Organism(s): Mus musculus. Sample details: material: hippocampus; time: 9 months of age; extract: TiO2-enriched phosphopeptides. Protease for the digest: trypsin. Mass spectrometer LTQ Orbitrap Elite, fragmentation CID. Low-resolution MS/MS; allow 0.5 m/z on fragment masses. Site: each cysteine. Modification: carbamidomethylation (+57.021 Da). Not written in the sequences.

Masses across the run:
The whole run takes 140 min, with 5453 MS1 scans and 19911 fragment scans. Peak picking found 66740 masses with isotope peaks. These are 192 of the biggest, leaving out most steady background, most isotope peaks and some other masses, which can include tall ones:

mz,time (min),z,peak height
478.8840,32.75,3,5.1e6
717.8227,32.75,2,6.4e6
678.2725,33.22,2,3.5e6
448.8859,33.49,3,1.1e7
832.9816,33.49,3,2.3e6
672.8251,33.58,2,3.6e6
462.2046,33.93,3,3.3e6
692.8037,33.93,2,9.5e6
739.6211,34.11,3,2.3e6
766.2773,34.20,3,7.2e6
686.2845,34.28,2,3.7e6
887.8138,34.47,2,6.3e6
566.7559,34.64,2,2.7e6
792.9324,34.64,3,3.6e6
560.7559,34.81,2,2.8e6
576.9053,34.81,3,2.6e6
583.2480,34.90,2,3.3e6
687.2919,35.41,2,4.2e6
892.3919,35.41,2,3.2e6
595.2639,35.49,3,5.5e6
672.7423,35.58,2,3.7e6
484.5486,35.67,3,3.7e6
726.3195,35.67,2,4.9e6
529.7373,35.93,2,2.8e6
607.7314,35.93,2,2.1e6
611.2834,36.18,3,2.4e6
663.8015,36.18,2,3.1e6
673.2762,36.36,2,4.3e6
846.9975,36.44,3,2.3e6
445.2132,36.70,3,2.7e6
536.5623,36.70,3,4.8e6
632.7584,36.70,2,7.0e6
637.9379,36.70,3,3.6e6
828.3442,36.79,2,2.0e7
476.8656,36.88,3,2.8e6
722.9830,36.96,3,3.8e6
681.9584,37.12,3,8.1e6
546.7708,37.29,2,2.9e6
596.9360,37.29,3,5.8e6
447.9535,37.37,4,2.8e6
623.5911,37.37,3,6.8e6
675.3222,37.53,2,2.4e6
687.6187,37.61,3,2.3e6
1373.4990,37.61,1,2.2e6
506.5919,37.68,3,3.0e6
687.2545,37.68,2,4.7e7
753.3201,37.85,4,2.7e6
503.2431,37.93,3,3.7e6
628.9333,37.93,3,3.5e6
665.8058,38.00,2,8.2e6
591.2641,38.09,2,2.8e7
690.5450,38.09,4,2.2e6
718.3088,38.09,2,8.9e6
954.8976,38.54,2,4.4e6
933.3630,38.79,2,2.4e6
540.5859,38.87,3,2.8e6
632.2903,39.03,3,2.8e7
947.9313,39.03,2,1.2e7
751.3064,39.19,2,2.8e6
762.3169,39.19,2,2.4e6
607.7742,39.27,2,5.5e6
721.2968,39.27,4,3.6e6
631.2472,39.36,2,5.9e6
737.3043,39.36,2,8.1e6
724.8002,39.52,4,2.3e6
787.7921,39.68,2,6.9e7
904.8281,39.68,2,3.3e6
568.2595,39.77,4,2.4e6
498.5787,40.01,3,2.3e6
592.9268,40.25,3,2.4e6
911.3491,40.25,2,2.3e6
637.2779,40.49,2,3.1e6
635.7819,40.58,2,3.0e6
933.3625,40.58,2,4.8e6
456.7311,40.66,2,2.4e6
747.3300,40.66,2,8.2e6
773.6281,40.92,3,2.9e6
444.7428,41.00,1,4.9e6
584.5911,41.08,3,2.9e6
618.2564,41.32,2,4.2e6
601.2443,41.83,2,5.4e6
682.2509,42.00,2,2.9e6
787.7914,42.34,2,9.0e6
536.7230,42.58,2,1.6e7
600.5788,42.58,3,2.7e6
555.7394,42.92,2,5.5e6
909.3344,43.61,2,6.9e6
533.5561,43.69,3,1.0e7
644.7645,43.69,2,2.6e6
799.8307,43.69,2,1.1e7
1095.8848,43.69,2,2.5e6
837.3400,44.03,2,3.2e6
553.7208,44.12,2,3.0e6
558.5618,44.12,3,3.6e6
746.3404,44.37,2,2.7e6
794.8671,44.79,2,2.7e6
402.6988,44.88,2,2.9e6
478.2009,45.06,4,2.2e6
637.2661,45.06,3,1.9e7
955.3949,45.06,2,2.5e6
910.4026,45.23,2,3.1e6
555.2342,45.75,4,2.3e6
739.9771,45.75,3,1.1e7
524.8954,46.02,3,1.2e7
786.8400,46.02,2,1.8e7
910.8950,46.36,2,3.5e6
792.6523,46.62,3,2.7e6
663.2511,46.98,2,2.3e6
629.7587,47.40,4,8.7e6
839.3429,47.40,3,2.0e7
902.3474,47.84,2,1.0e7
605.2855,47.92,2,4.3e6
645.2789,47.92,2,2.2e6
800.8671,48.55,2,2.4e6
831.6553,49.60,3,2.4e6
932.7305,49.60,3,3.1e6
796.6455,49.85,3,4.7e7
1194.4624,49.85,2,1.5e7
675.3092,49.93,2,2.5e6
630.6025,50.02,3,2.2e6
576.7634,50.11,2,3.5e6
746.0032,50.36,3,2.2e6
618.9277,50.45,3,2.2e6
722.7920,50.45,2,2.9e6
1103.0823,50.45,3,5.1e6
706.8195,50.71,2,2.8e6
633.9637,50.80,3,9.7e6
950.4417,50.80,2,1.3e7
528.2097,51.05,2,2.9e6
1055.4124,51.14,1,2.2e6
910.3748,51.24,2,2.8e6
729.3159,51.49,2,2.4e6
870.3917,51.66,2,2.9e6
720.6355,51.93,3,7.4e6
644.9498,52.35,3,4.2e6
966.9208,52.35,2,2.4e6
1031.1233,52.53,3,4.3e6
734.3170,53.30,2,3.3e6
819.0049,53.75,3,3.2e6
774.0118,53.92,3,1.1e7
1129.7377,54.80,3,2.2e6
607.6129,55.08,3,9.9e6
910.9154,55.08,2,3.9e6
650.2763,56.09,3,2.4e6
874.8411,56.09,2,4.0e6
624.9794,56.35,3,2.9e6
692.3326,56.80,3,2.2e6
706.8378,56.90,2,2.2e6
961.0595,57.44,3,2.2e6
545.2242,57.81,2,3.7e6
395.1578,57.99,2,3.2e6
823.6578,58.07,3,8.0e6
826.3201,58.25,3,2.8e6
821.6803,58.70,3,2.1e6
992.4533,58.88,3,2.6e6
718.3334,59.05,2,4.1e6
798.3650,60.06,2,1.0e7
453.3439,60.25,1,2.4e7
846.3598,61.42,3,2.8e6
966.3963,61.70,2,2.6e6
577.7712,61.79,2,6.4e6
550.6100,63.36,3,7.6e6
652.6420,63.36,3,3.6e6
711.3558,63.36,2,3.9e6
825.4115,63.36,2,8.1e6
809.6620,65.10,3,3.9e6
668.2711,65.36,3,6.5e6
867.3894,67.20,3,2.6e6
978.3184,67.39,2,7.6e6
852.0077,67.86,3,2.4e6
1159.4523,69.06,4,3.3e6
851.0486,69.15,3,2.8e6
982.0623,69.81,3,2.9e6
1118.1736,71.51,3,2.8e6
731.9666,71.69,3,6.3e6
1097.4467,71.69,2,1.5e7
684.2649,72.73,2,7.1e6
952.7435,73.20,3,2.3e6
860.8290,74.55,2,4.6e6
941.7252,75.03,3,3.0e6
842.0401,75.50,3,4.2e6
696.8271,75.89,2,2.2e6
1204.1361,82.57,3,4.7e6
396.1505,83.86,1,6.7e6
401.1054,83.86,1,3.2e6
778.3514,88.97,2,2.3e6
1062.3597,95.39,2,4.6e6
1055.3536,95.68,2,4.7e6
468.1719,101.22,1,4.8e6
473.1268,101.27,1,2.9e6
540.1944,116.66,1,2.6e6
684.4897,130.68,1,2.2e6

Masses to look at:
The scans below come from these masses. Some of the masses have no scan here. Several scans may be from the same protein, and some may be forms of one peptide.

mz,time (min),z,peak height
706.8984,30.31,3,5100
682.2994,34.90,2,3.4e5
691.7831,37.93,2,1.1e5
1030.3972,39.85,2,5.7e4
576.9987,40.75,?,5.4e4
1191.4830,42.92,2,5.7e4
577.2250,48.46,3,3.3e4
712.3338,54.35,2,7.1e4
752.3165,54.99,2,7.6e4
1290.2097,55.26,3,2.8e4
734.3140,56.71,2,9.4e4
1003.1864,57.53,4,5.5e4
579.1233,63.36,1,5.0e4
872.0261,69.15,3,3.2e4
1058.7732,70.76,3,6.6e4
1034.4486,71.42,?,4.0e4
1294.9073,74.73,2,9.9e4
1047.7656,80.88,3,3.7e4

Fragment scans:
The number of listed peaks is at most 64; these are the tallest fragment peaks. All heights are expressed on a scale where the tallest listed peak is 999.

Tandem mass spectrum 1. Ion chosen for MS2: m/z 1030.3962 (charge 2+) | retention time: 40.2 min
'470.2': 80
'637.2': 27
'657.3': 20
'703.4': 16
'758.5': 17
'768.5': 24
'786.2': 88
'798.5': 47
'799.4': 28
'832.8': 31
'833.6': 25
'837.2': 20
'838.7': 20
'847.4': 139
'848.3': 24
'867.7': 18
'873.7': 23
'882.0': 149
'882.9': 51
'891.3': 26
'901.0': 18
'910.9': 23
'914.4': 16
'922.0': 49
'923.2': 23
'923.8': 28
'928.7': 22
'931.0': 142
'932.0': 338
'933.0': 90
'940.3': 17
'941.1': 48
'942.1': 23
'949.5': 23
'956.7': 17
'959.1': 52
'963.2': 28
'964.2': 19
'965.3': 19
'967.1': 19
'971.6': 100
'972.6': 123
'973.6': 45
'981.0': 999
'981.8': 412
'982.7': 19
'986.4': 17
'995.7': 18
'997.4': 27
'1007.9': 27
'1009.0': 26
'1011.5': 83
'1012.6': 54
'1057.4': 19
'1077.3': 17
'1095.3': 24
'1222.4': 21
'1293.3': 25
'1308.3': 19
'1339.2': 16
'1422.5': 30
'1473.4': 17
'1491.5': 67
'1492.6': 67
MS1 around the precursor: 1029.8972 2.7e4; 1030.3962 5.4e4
Peak assignments: y4 at 470.2, y5 at 637.2, y14(2+) at 847.4, y15(2+) at 931.0, b10 at 1222.4, b11 at 1293.3, b12 at 1422.5, y9-H3PO4 at 997.4, y15-H3PO4(2+) at 882.0, b13-H3PO4 at 1491.5, b13-H2O(2+) at 786.2, prec-H3PO4(2+) at 981.0, b13-H3PO4+i at 1492.6
Peptide matches:
* TPS[+79.9663]PKEEDEEAES[+79.9663]PPEK selected as M+1 | 0.90
* T[+79.9663]PSPKEEDEEAES[+79.9663]PPEK selected as M+1 | 0.05

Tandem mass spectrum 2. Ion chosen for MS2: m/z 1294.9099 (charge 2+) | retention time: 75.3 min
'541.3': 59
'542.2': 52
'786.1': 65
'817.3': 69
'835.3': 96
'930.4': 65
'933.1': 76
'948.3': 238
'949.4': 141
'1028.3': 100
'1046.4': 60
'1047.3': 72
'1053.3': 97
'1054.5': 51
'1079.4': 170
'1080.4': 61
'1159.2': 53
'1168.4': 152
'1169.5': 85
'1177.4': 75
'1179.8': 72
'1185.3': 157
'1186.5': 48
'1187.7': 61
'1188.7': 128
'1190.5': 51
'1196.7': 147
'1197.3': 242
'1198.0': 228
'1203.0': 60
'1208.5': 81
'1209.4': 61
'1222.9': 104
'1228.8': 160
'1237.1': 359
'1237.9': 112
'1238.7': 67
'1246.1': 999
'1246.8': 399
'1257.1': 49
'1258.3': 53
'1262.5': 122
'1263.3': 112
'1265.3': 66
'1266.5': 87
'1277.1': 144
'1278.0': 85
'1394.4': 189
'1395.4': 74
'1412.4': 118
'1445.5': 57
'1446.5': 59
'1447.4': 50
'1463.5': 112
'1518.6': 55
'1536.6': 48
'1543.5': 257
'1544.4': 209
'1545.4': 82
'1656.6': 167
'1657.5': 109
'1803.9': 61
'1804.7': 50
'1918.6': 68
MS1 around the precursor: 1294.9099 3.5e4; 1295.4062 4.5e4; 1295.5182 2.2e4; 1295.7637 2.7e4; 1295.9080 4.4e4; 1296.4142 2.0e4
Peak assignments: y5 at 541.3, y9 at 1053.3, y10 at 1168.4, y12 at 1412.4, y13 at 1543.5, y14 at 1656.6, y16 at 1918.6, y21(2+) at 1237.1, b7 at 786.1, b8 at 933.1, b9 at 1046.4, b10 at 1177.4, b13 at 1536.6, y11-H3PO4 at 1185.3, y11-H2O at 1265.3, y11-NH3 at 1266.5, y12-H2O at 1394.4, y13-H3PO4 at 1445.5, y21-H3PO4(2+) at 1188.7, b8-H3PO4 at 835.3, b9-H3PO4 at 948.3, b9-H2O at 1028.3, b10-H3PO4 at 1079.4, b10-H2O at 1159.2, b11-H3PO4 at 1208.5, b13-H2O at 1518.6, prec-H3PO4(2+) at 1246.1, b9-H3PO4+i at 949.4, b10-H3PO4+i at 1080.4, y10+i at 1169.5, y11-H3PO4+i at 1186.5, b11-H3PO4+i at 1209.4, y13-H3PO4+i at 1446.5, y13+i at 1544.4, y14+i at 1657.5
Peptide matches:
* DS[+79.9663]GSDEDFLMEDDDDS[+79.9663]DYGSSK | 0.35
* DSGS[+79.9663]DEDFLMEDDDDS[+79.9663]DYGSSK | 0.30
* DS[+79.9663]GSDEDFLMEDDDDSDYGSS[+79.9663]K | 0.10
* DS[+79.9663]GSDEDFLMEDDDDSDYGS[+79.9663]SK | 0.05

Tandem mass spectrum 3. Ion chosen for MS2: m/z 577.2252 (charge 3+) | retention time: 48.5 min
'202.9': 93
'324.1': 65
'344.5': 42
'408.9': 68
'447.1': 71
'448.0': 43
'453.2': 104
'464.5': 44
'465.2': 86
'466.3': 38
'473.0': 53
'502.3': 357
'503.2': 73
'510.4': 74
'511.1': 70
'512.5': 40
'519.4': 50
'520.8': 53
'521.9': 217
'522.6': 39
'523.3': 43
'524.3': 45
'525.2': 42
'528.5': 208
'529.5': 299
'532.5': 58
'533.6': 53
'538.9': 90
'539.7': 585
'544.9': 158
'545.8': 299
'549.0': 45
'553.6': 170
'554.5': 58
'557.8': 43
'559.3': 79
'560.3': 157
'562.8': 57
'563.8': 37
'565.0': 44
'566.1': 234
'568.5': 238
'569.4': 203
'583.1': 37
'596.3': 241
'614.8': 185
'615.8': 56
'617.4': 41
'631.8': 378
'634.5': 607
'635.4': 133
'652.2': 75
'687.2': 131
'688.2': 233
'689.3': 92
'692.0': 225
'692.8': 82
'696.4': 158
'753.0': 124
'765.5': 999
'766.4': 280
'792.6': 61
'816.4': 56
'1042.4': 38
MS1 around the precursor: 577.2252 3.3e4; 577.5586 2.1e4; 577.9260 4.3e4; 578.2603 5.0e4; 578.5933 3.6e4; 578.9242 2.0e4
Peak assignments: y4 at 502.3, b9 at 1042.4, b9(2+) at 521.9, b10(2+) at 614.8, b6-H3PO4 at 559.3, b10-H3PO4(2+) at 566.1, y5 or b7-H3PO4 at 688.2, prec-H3PO4(3+) at 544.9, y4+i at 503.2
Peptide matches:
* TAS[+79.9663]DSDEQQWPEEK | 0.40
* T[+79.9663]ASDSDEQQWPEEK | 0.35
* TASDS[+79.9663]DEQQWPEEK | 0.20

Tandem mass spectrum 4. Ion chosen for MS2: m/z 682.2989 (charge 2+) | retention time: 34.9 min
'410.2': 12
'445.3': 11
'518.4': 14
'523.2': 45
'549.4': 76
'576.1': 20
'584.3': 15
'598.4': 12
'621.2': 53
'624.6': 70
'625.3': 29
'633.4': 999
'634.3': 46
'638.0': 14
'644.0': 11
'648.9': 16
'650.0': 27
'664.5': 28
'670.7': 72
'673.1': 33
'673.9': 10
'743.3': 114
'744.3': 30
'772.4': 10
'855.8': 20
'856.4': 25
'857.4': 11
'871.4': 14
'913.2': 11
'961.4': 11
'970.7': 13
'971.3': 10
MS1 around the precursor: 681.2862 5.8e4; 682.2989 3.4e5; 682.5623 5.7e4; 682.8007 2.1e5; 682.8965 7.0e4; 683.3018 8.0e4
Peak assignments: y6 at 743.3, y9(2+) at 549.4, b5 at 621.2, b5-H3PO4 at 523.2, prec-H3PO4(2+) at 633.4, y6+i at 744.3
Peptide matches:
* VS[+79.9663]PEQPQDQQK | 0.99

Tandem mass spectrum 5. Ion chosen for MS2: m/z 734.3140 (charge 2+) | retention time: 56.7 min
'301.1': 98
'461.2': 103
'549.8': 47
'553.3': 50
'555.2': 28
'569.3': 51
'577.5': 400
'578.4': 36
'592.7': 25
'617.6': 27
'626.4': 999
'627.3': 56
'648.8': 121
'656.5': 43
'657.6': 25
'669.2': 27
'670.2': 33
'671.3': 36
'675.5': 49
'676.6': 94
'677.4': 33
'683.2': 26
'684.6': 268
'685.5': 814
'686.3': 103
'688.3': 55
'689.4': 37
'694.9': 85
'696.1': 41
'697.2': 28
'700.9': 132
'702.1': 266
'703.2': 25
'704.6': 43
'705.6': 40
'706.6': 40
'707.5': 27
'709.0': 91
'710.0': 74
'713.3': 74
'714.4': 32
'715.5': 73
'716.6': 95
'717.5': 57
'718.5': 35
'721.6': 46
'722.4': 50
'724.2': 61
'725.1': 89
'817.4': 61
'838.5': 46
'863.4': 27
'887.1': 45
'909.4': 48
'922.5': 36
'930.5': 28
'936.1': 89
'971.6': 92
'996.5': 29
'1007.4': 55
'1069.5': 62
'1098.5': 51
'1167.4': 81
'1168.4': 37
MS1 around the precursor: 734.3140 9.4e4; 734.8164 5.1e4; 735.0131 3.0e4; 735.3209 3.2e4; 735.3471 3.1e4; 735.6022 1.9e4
Peak assignments: y3 at 301.1, y4 at 461.2, y6 at 688.3, y7 at 817.4, y8 at 930.5, y11(2+) at 626.4, b9 at 1007.4, b10 at 1167.4, y6-NH3 at 671.3, y11-H3PO4(2+) at 577.5, b6-H3PO4 at 553.3, b9-H3PO4 at 909.4, b10-H3PO4 at 1069.5, prec-H3PO4(2+) at 685.5, prec-H2O(2+) at 725.1, b10+i at 1168.4
Peptide matches:
* TDPGS[+79.9663]IENLCPGK | 0.95

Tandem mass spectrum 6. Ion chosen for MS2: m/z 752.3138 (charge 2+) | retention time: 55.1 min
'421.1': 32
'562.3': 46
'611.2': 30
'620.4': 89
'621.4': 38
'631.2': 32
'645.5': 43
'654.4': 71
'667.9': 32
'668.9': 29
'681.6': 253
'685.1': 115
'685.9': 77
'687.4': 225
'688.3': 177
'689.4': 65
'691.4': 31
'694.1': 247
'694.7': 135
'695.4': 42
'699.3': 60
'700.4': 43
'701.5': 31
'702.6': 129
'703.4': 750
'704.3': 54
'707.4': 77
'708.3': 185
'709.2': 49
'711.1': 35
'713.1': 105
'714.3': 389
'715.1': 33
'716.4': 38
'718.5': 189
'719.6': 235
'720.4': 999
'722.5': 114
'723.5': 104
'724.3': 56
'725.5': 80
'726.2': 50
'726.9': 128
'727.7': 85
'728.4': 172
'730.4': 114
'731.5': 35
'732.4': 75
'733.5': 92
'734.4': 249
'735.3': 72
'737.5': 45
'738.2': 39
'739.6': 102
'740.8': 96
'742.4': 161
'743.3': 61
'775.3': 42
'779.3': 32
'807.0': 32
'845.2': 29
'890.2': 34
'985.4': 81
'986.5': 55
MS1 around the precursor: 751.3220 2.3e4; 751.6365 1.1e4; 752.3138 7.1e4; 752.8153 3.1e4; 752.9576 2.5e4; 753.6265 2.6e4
Peak assignments: y9 at 985.4, b4-H3PO4 at 421.1, b6-H2O at 685.1, b8-H3PO4 at 775.3, prec-H3PO4(2+) at 703.4, y9+i at 986.5
Peptide matches:
* S[+79.9663]PSS[+79.9663]PSLGSLQQR | 0.65
* S[+79.9663]PS[+79.9663]SPSLGSLQQR | 0.15
* SPS[+79.9663]S[+79.9663]PSLGSLQQR | 0.05

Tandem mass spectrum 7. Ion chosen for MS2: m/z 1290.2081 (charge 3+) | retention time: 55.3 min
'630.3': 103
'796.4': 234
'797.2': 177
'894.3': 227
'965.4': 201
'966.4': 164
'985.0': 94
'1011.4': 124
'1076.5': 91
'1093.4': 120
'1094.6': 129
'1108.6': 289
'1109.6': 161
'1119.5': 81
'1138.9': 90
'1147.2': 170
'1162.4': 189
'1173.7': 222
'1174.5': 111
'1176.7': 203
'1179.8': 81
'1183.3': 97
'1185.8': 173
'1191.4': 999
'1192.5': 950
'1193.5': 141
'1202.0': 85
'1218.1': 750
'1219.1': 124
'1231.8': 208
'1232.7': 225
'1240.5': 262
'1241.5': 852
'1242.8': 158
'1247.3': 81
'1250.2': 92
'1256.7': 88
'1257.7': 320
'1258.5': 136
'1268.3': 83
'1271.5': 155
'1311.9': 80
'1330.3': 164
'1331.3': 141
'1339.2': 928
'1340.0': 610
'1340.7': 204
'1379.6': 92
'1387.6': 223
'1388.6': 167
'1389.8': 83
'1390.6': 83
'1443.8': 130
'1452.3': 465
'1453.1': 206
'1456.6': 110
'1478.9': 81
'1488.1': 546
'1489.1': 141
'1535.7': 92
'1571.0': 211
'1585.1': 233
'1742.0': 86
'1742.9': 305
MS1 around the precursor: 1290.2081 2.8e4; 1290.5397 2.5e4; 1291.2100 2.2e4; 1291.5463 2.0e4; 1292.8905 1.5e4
Peak assignments: y5 at 630.3, y8 at 965.4, y10 at 1191.4, y12 at 1387.6, y19(2+) at 1138.9, y32(3+) at 1218.1, b21(2+) at 1176.7, b22(2+) at 1241.5, b24(2+) at 1339.2, b26(2+) at 1452.3, y23-H3PO4(2+) at 1311.9, y7-H3PO4 or b15(2+) at 796.4, y7 or b9 at 894.3, y25(2+) or b27(2+) at 1488.1, y10+i at 1192.5, y12+i at 1388.6
Peptide matches:
* TDPAPM[+15.9949]APPPRGEEEEEEEEDEPVPEAPS[+79.9663]PTQER selected as M+1 | 0.95

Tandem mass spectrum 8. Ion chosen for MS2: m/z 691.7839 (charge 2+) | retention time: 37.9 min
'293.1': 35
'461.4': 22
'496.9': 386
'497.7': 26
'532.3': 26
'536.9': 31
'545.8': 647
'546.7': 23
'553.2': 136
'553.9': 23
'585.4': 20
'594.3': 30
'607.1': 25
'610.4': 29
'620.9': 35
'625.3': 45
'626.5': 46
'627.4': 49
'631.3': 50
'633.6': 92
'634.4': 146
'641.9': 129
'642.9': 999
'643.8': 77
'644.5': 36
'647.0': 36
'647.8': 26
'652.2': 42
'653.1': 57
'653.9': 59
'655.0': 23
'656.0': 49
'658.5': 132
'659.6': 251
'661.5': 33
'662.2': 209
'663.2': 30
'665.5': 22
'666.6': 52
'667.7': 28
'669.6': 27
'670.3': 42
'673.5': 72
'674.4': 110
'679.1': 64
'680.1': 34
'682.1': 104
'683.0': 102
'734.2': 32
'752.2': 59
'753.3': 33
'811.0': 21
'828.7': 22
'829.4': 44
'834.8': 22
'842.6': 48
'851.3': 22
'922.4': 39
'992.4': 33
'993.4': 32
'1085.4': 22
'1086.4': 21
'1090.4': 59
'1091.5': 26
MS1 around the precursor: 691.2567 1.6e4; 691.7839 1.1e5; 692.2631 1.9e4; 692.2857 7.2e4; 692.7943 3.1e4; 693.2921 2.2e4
Peak assignments: y5 at 585.4, y6 at 752.2, y7 at 851.3, y8 at 922.4, y10 at 1090.4, y10(2+) at 545.8, b2 at 293.1, b5 at 532.3, b6 at 631.3, y6-H2O at 734.2, y10-H3PO4 at 992.4, y10-H3PO4(2+) at 496.9, b8-H3PO4 at 829.4, prec-H3PO4(2+) at 642.9, y10+i at 1091.5
Peptide matches:
* YEPAAVS[+79.9663]EHGDK | 0.99

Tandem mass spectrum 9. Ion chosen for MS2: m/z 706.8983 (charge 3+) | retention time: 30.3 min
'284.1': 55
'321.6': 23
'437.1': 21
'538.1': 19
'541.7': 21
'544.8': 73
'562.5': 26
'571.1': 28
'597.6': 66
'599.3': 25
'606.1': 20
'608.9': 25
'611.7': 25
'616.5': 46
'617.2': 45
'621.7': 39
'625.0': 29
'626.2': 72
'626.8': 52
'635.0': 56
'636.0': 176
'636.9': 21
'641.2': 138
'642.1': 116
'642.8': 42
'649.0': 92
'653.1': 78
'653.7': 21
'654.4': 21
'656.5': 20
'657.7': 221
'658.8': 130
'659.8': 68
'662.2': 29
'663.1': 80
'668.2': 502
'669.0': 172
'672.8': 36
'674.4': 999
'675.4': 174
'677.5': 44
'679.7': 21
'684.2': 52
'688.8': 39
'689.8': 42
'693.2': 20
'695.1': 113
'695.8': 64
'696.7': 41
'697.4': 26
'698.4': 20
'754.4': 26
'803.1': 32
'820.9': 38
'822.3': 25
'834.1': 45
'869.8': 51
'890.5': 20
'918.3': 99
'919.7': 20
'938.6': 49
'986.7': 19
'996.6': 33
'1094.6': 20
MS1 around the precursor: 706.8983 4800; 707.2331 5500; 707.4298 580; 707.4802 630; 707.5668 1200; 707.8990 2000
Peak assignments: y2 at 284.1, y10(2+) at 649.0, b6 at 693.2, b7 at 822.3, b10(2+) at 617.2, b15(2+) at 918.3, y16-H3PO4(3+) at 636.0, b4-H3PO4 at 437.1, prec-H3PO4(3+) at 674.4
Peptide matches:
* DDS[+79.9663]HSAEDS[+79.9663]EDEKDDHK | 0.60
* DDSHS[+79.9663]AEDS[+79.9663]EDEKDDHK | 0.25
* DDS[+79.9663]HS[+79.9663]AEDSEDEKDDHK | 0.10

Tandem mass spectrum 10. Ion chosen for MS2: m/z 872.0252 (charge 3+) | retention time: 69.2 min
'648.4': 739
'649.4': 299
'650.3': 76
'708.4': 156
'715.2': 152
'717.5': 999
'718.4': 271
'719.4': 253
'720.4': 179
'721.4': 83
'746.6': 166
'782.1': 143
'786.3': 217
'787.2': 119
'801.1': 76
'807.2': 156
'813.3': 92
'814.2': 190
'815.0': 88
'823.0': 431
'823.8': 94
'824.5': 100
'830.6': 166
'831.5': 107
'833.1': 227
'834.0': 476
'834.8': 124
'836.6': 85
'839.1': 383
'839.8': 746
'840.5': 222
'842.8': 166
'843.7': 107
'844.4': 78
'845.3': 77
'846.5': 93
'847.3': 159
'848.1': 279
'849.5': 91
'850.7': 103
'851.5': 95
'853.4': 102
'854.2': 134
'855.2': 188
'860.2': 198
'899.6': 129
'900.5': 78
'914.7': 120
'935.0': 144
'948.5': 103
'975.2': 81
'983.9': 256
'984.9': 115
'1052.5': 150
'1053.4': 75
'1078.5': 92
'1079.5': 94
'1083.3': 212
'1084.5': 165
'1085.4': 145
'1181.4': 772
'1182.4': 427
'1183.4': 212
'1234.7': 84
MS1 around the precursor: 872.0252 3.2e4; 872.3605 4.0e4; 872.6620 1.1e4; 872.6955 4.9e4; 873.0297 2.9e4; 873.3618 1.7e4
Peak assignments: y5 at 648.4, y9 at 1078.5, y12(2+) at 717.5, y13(2+) at 782.1, y14(2+) at 846.5, b10 at 1181.4, b16(2+) at 948.5, b21(2+) at 1234.7, b15-H3PO4(2+) at 834.8, b16-H3PO4(2+) at 899.6, b17-H3PO4(2+) at 935.0, b17(2+) or b18-H3PO4(2+) at 983.9, prec-H3PO4(3+) at 839.8, y5+i at 649.4, b10+i at 1182.4
Peptide matches:
* LLEDVGS[+79.9663]EEEPEEDDEAPFQEK | 0.90

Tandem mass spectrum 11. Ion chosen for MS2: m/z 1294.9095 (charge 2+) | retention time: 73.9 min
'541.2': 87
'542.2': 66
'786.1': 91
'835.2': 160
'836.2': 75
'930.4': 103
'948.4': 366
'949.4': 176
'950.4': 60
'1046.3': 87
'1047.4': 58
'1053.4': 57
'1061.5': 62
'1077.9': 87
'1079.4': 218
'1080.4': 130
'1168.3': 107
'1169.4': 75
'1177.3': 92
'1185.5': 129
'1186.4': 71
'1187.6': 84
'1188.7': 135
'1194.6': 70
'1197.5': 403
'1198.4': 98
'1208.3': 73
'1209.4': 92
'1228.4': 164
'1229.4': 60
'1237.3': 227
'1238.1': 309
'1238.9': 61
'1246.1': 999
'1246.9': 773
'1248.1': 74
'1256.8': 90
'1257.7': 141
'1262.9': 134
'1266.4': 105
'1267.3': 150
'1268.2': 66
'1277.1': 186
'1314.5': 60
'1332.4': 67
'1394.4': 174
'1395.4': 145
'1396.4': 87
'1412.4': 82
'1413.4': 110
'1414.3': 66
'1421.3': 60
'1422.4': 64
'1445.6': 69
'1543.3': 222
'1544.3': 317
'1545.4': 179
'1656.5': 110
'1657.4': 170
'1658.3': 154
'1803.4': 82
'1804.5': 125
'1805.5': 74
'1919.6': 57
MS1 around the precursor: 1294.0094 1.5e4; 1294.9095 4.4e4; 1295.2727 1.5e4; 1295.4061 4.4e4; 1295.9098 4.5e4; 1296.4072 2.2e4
Peak assignments: y5 at 541.2, y9 at 1053.4, y10 at 1168.3, y12 at 1412.4, y13 at 1543.3, y14 at 1656.5, y15 at 1803.4, y21(2+) at 1237.3, b7 at 786.1, b9 at 1046.3, b10 at 1177.3, b12 at 1421.3, y11-H3PO4 at 1185.5, y11-NH3 at 1266.4, y12-H3PO4 at 1314.5, y12-H2O at 1394.4, y13-H3PO4 at 1445.6, y21-H3PO4(2+) at 1188.7, b8-H3PO4 at 835.2, b9-H3PO4 at 948.4, b10-H3PO4 at 1079.4, b11-H3PO4 at 1208.3, prec-H3PO4(2+) at 1246.1, b8-H3PO4+i at 836.2, b9-H3PO4+i at 949.4, b9+i at 1047.4, b10-H3PO4+i at 1080.4, y10+i at 1169.4, y11-H3PO4+i at 1186.4, y12-H2O+i at 1395.4, b12+i at 1422.4
Peptide matches:
* DSGS[+79.9663]DEDFLMEDDDDS[+79.9663]DYGSSK | 0.35
* DS[+79.9663]GSDEDFLMEDDDDS[+79.9663]DYGSSK | 0.30
* DSGS[+79.9663]DEDFLMEDDDDSDYGSS[+79.9663]K | 0.05
* DSGS[+79.9663]DEDFLMEDDDDSDYGS[+79.9663]SK | 0.05

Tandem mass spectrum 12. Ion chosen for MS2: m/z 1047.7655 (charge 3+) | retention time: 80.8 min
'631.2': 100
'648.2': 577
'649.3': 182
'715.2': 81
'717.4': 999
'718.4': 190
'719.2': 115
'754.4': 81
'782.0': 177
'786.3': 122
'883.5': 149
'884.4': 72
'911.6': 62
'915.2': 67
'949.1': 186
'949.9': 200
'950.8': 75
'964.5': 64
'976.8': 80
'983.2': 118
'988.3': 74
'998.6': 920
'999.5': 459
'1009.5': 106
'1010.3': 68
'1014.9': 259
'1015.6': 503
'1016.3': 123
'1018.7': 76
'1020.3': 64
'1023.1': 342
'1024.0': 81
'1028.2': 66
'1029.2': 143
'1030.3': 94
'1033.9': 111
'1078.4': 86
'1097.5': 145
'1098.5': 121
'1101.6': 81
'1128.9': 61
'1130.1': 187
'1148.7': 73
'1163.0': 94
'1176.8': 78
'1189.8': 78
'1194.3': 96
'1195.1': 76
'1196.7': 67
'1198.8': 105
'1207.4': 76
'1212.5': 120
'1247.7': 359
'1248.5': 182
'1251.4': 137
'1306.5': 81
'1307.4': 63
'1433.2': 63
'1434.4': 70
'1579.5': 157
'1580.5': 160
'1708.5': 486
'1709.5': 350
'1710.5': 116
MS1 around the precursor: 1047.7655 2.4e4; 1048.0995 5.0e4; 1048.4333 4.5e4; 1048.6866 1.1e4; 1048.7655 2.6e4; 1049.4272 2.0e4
Relative to scan 10, the neutral mass is about 527.22 Da heavier. Recurring here: that scan's y5, y9, y12(2+) and y13(2+). Moved by the same mass: that scan's b10 to 1708.5 (b14 here).
Peak assignments: y5 at 648.2, y9 at 1078.4, y10 at 1207.4, y12(2+) at 717.4, y13(2+) at 782.0, y17(2+) at 1023.1, y19(2+) at 1130.1, y20(2+) at 1194.3, y21(2+) at 1251.4, b6 at 754.4, b7 at 883.5, b8 at 998.6, b9 at 1097.5, b13 at 1579.5, b14 at 1708.5, b21(2+) at 1247.7, y5-NH3 at 631.2, b17-H3PO4(2+) at 983.2, b20-H3PO4(2+) at 1163.0, b21-H3PO4(2+) at 1198.8, prec-H3PO4(3+) at 1015.6, y5+i at 649.3, b7+i at 884.4, b8+i at 999.5, b13+i at 1580.5, b14+i at 1709.5
Peptide matches:
* [-17.0265]-QREMLLEDVGS[+79.9663]EEEPEEDDEAPFQEK | 0.99

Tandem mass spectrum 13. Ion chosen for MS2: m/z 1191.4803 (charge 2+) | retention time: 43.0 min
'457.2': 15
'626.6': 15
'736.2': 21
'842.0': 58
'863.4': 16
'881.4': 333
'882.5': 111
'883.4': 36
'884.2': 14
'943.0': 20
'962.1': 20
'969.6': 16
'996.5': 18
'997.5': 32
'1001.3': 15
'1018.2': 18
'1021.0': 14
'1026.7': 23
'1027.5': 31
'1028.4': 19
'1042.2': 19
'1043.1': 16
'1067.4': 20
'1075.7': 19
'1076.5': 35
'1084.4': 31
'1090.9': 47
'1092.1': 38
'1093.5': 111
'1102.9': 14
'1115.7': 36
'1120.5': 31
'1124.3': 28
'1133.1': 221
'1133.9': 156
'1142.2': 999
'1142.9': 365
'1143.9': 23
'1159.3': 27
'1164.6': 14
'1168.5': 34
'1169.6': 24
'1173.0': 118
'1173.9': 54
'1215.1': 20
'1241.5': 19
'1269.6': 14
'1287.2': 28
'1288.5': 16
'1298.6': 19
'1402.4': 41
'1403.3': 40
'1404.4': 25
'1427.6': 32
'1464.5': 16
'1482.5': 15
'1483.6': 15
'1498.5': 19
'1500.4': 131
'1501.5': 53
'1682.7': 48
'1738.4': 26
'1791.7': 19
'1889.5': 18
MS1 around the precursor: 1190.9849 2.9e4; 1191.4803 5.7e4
Peak assignments: y8 at 881.4, y10 at 1067.4, y11 at 1168.5, y16 at 1682.7, y16(2+) at 842.0, y20(2+) at 1090.9, b10 at 1084.4, b14 at 1500.4, b14-H3PO4 at 1402.4, b14-H2O at 1482.5, prec-H3PO4(2+) at 1142.2, y8+i at 882.5, y11+i at 1169.6, b14-H3PO4+i at 1403.3, b14-H2O+i at 1483.6, b14+i at 1501.5
Peptide matches:
* AES[+79.9663]ESDGQAEETADPQSLHSGR selected as M+1 | 0.80
* AESES[+79.9663]DGQAEETADPQSLHSGR selected as M+1 | 0.10

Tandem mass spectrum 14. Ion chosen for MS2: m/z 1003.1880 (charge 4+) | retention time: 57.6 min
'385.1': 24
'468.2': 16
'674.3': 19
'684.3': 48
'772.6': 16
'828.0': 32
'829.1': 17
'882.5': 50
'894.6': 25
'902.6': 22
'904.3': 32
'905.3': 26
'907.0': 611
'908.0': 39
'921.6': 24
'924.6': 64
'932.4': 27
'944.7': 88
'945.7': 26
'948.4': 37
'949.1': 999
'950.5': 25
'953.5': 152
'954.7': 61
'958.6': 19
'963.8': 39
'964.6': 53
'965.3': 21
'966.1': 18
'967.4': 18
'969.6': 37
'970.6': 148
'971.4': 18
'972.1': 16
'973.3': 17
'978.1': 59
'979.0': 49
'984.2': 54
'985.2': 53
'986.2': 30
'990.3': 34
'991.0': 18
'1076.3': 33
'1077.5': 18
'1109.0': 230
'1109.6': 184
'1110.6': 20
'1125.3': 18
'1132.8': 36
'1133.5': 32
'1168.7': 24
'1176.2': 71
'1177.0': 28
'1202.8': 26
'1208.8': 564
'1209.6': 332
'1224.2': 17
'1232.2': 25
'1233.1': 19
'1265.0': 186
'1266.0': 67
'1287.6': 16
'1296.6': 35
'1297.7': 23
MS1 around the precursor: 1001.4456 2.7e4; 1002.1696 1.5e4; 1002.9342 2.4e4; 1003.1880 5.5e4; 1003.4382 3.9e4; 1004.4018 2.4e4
Peak assignments: y7 at 953.5, y28(3+) at 1109.0, y31(3+) at 1208.8, y33(3+) at 1265.0, b4 at 385.1, b7 at 684.3, y7+i at 954.7
Peptide matches:
* TDPAPMAPPPRGEEEEEEEEDEPVPEAPS[+79.9663]PTQERR selected as M+2 | 0.65
* TDPAPMAPPPRGEEEEEEEEDEPVPEAPSPT[+79.9663]QERR selected as M+2 | 0.10

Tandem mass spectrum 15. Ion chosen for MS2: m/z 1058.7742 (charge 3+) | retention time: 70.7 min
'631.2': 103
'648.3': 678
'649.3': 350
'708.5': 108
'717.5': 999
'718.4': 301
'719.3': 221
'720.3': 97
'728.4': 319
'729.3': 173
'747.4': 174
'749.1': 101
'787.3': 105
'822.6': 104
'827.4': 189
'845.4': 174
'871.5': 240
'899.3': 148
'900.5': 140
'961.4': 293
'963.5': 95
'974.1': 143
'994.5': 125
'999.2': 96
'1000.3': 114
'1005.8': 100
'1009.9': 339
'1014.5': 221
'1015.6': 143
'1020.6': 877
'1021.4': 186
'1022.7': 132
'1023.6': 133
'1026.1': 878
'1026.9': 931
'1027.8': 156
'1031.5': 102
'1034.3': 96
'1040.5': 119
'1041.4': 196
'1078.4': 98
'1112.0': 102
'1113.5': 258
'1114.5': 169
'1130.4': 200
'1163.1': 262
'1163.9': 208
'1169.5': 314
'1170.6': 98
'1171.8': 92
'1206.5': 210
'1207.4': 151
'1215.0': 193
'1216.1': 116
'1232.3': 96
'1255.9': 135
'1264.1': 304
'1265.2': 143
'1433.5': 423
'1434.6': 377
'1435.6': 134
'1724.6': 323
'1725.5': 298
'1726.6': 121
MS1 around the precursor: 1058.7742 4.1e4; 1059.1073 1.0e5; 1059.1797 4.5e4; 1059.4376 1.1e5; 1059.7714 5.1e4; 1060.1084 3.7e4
Compared with scan 12, the neutral mass is about 33.03 Da heavier. Shared peaks include that scan's y5, y9, y12(2+) and y17(2+). Shifted by that mass, divided by the ion's charge: that scan's b6 to 787.3, b8 to 1031.5, b9 to 1130.4, b21(2+) to 1264.1.
Peak assignments: y5 at 648.3, y8 at 963.5, y9 at 1078.4, y12 at 1433.5, y12(2+) at 717.5, y16(2+) at 994.5, y17(2+) at 1022.7, b6 at 787.3, b8 at 1031.5, b9 at 1130.4, b14(2+) at 871.5, b19(2+) at 1163.9, b21(2+) at 1264.1, y5-NH3 at 631.2, y17-H3PO4(2+) at 974.1, b7-NH3 at 899.3, b9-NH3 at 1113.5, b10-H2O at 1169.5, b14-H3PO4(2+) at 822.6, b21-H3PO4(2+) at 1215.0, prec-H3PO4(3+) at 1026.1, y5+i at 649.3, b9-NH3+i at 1114.5, b10-H2O+i at 1170.6, y12+i at 1434.6
Peptide matches:
* QREM[+15.9949]LLEDVGS[+79.9663]EEEPEEDDEAPFQEK | 0.90

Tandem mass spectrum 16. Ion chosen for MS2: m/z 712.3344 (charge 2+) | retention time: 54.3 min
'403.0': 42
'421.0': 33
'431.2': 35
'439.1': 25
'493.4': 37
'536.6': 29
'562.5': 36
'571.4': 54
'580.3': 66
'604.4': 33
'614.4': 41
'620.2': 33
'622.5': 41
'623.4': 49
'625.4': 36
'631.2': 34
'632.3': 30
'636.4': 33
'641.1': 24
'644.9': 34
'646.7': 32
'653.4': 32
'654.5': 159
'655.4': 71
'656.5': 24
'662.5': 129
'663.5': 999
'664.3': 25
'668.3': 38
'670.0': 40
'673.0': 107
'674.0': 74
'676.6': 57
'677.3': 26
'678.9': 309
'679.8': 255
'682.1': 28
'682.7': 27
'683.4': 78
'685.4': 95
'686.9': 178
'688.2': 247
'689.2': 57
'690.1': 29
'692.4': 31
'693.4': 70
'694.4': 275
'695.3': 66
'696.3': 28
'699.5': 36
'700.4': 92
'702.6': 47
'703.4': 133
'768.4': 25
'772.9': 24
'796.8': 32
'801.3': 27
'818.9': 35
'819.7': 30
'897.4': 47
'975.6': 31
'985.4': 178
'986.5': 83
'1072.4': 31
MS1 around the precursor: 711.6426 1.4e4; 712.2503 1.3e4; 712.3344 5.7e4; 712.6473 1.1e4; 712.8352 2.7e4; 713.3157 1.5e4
Peak assignments: y3 at 431.2, y5 at 631.2, y6 at 688.2, y7 at 801.3, y9 at 985.4, y10 at 1072.4, b4 at 439.1, b4-H2O at 421.0, prec-H3PO4(2+) at 663.5, prec-H2O(2+) at 703.4, y6+i at 689.2, y9+i at 986.5
Peptide matches:
* S[+79.9663]PSSPSLGSLQQR | 0.70
* SPS[+79.9663]SPSLGSLQQR | 0.15
* SPSS[+79.9663]PSLGSLQQR | 0.10

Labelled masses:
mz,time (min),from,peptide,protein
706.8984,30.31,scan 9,DDS[+79.9663]HSAEDS[+79.9663]EDEKDDHK (site uncertain),Nucks1
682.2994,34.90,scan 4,VS[+79.9663]PEQPQDQQK,Pclo
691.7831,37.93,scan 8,YEPAAVS[+79.9663]EHGDK,Atp1a1
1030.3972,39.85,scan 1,TPS[+79.9663]PKEEDEEAES[+79.9663]PPEK selected as M+1 (site uncertain),Nucks1
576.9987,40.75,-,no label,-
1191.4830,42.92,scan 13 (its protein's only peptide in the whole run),AES[+79.9663]ESDGQAEETADPQSLHSGR selected as M+1 (site uncertain),Eif4g3 (rests on one peptide)
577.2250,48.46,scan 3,TAS[+79.9663]DSDEQQWPEEK (site uncertain),Pds5b
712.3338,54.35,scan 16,S[+79.9663]PSSPSLGSLQQR (site uncertain),Clip3
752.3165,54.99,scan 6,S[+79.9663]PSS[+79.9663]PSLGSLQQR (site uncertain),Clip3
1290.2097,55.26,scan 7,TDPAPM[+15.9949]APPPRGEEEEEEEEDEPVPEAPS[+79.9663]PTQER selected as M+1,Clip3
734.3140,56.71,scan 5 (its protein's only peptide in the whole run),TDPGS[+79.9663]IENLCPGK,Ppip5k1 (rests on one peptide)
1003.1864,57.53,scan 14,TDPAPMAPPPRGEEEEEEEEDEPVPEAPS[+79.9663]PTQERR selected as M+2 (uncertain),"Clip3, if the peptide is right"
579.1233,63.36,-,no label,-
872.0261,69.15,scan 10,LLEDVGS[+79.9663]EEEPEEDDEAPFQEK,Nucks1
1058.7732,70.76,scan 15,QREM[+15.9949]LLEDVGS[+79.9663]EEEPEEDDEAPFQEK,Nucks1
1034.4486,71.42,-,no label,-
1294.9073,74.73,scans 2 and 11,DS[+79.9663]GSDEDFLMEDDDDS[+79.9663]DYGSSK (only a guess),"Nucks1, if the peptide is right"
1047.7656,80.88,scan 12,[-17.0265]-QREMLLEDVGS[+79.9663]EEEPEEDDEAPFQEK,Nucks1

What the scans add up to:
- Scans 1, 9, 10, 12 and 15: 4 peptides of Nuclear ubiquitous casein and cyclin-dependent kinase substrate 1 (Nucks1, Q80XU3). These scans cover residues 71-87, 103-128 and 202-218 of its 234 residues. Scans 2 and 11 may belong here too.
- Scans 6, 7 and 16: 2 peptides of CAP-Gly domain-containing linker protein 3 (Clip3, B9EHT4). These scans cover residues 4-37 and 399-411 of its 547 residues. Scan 14 may belong here too.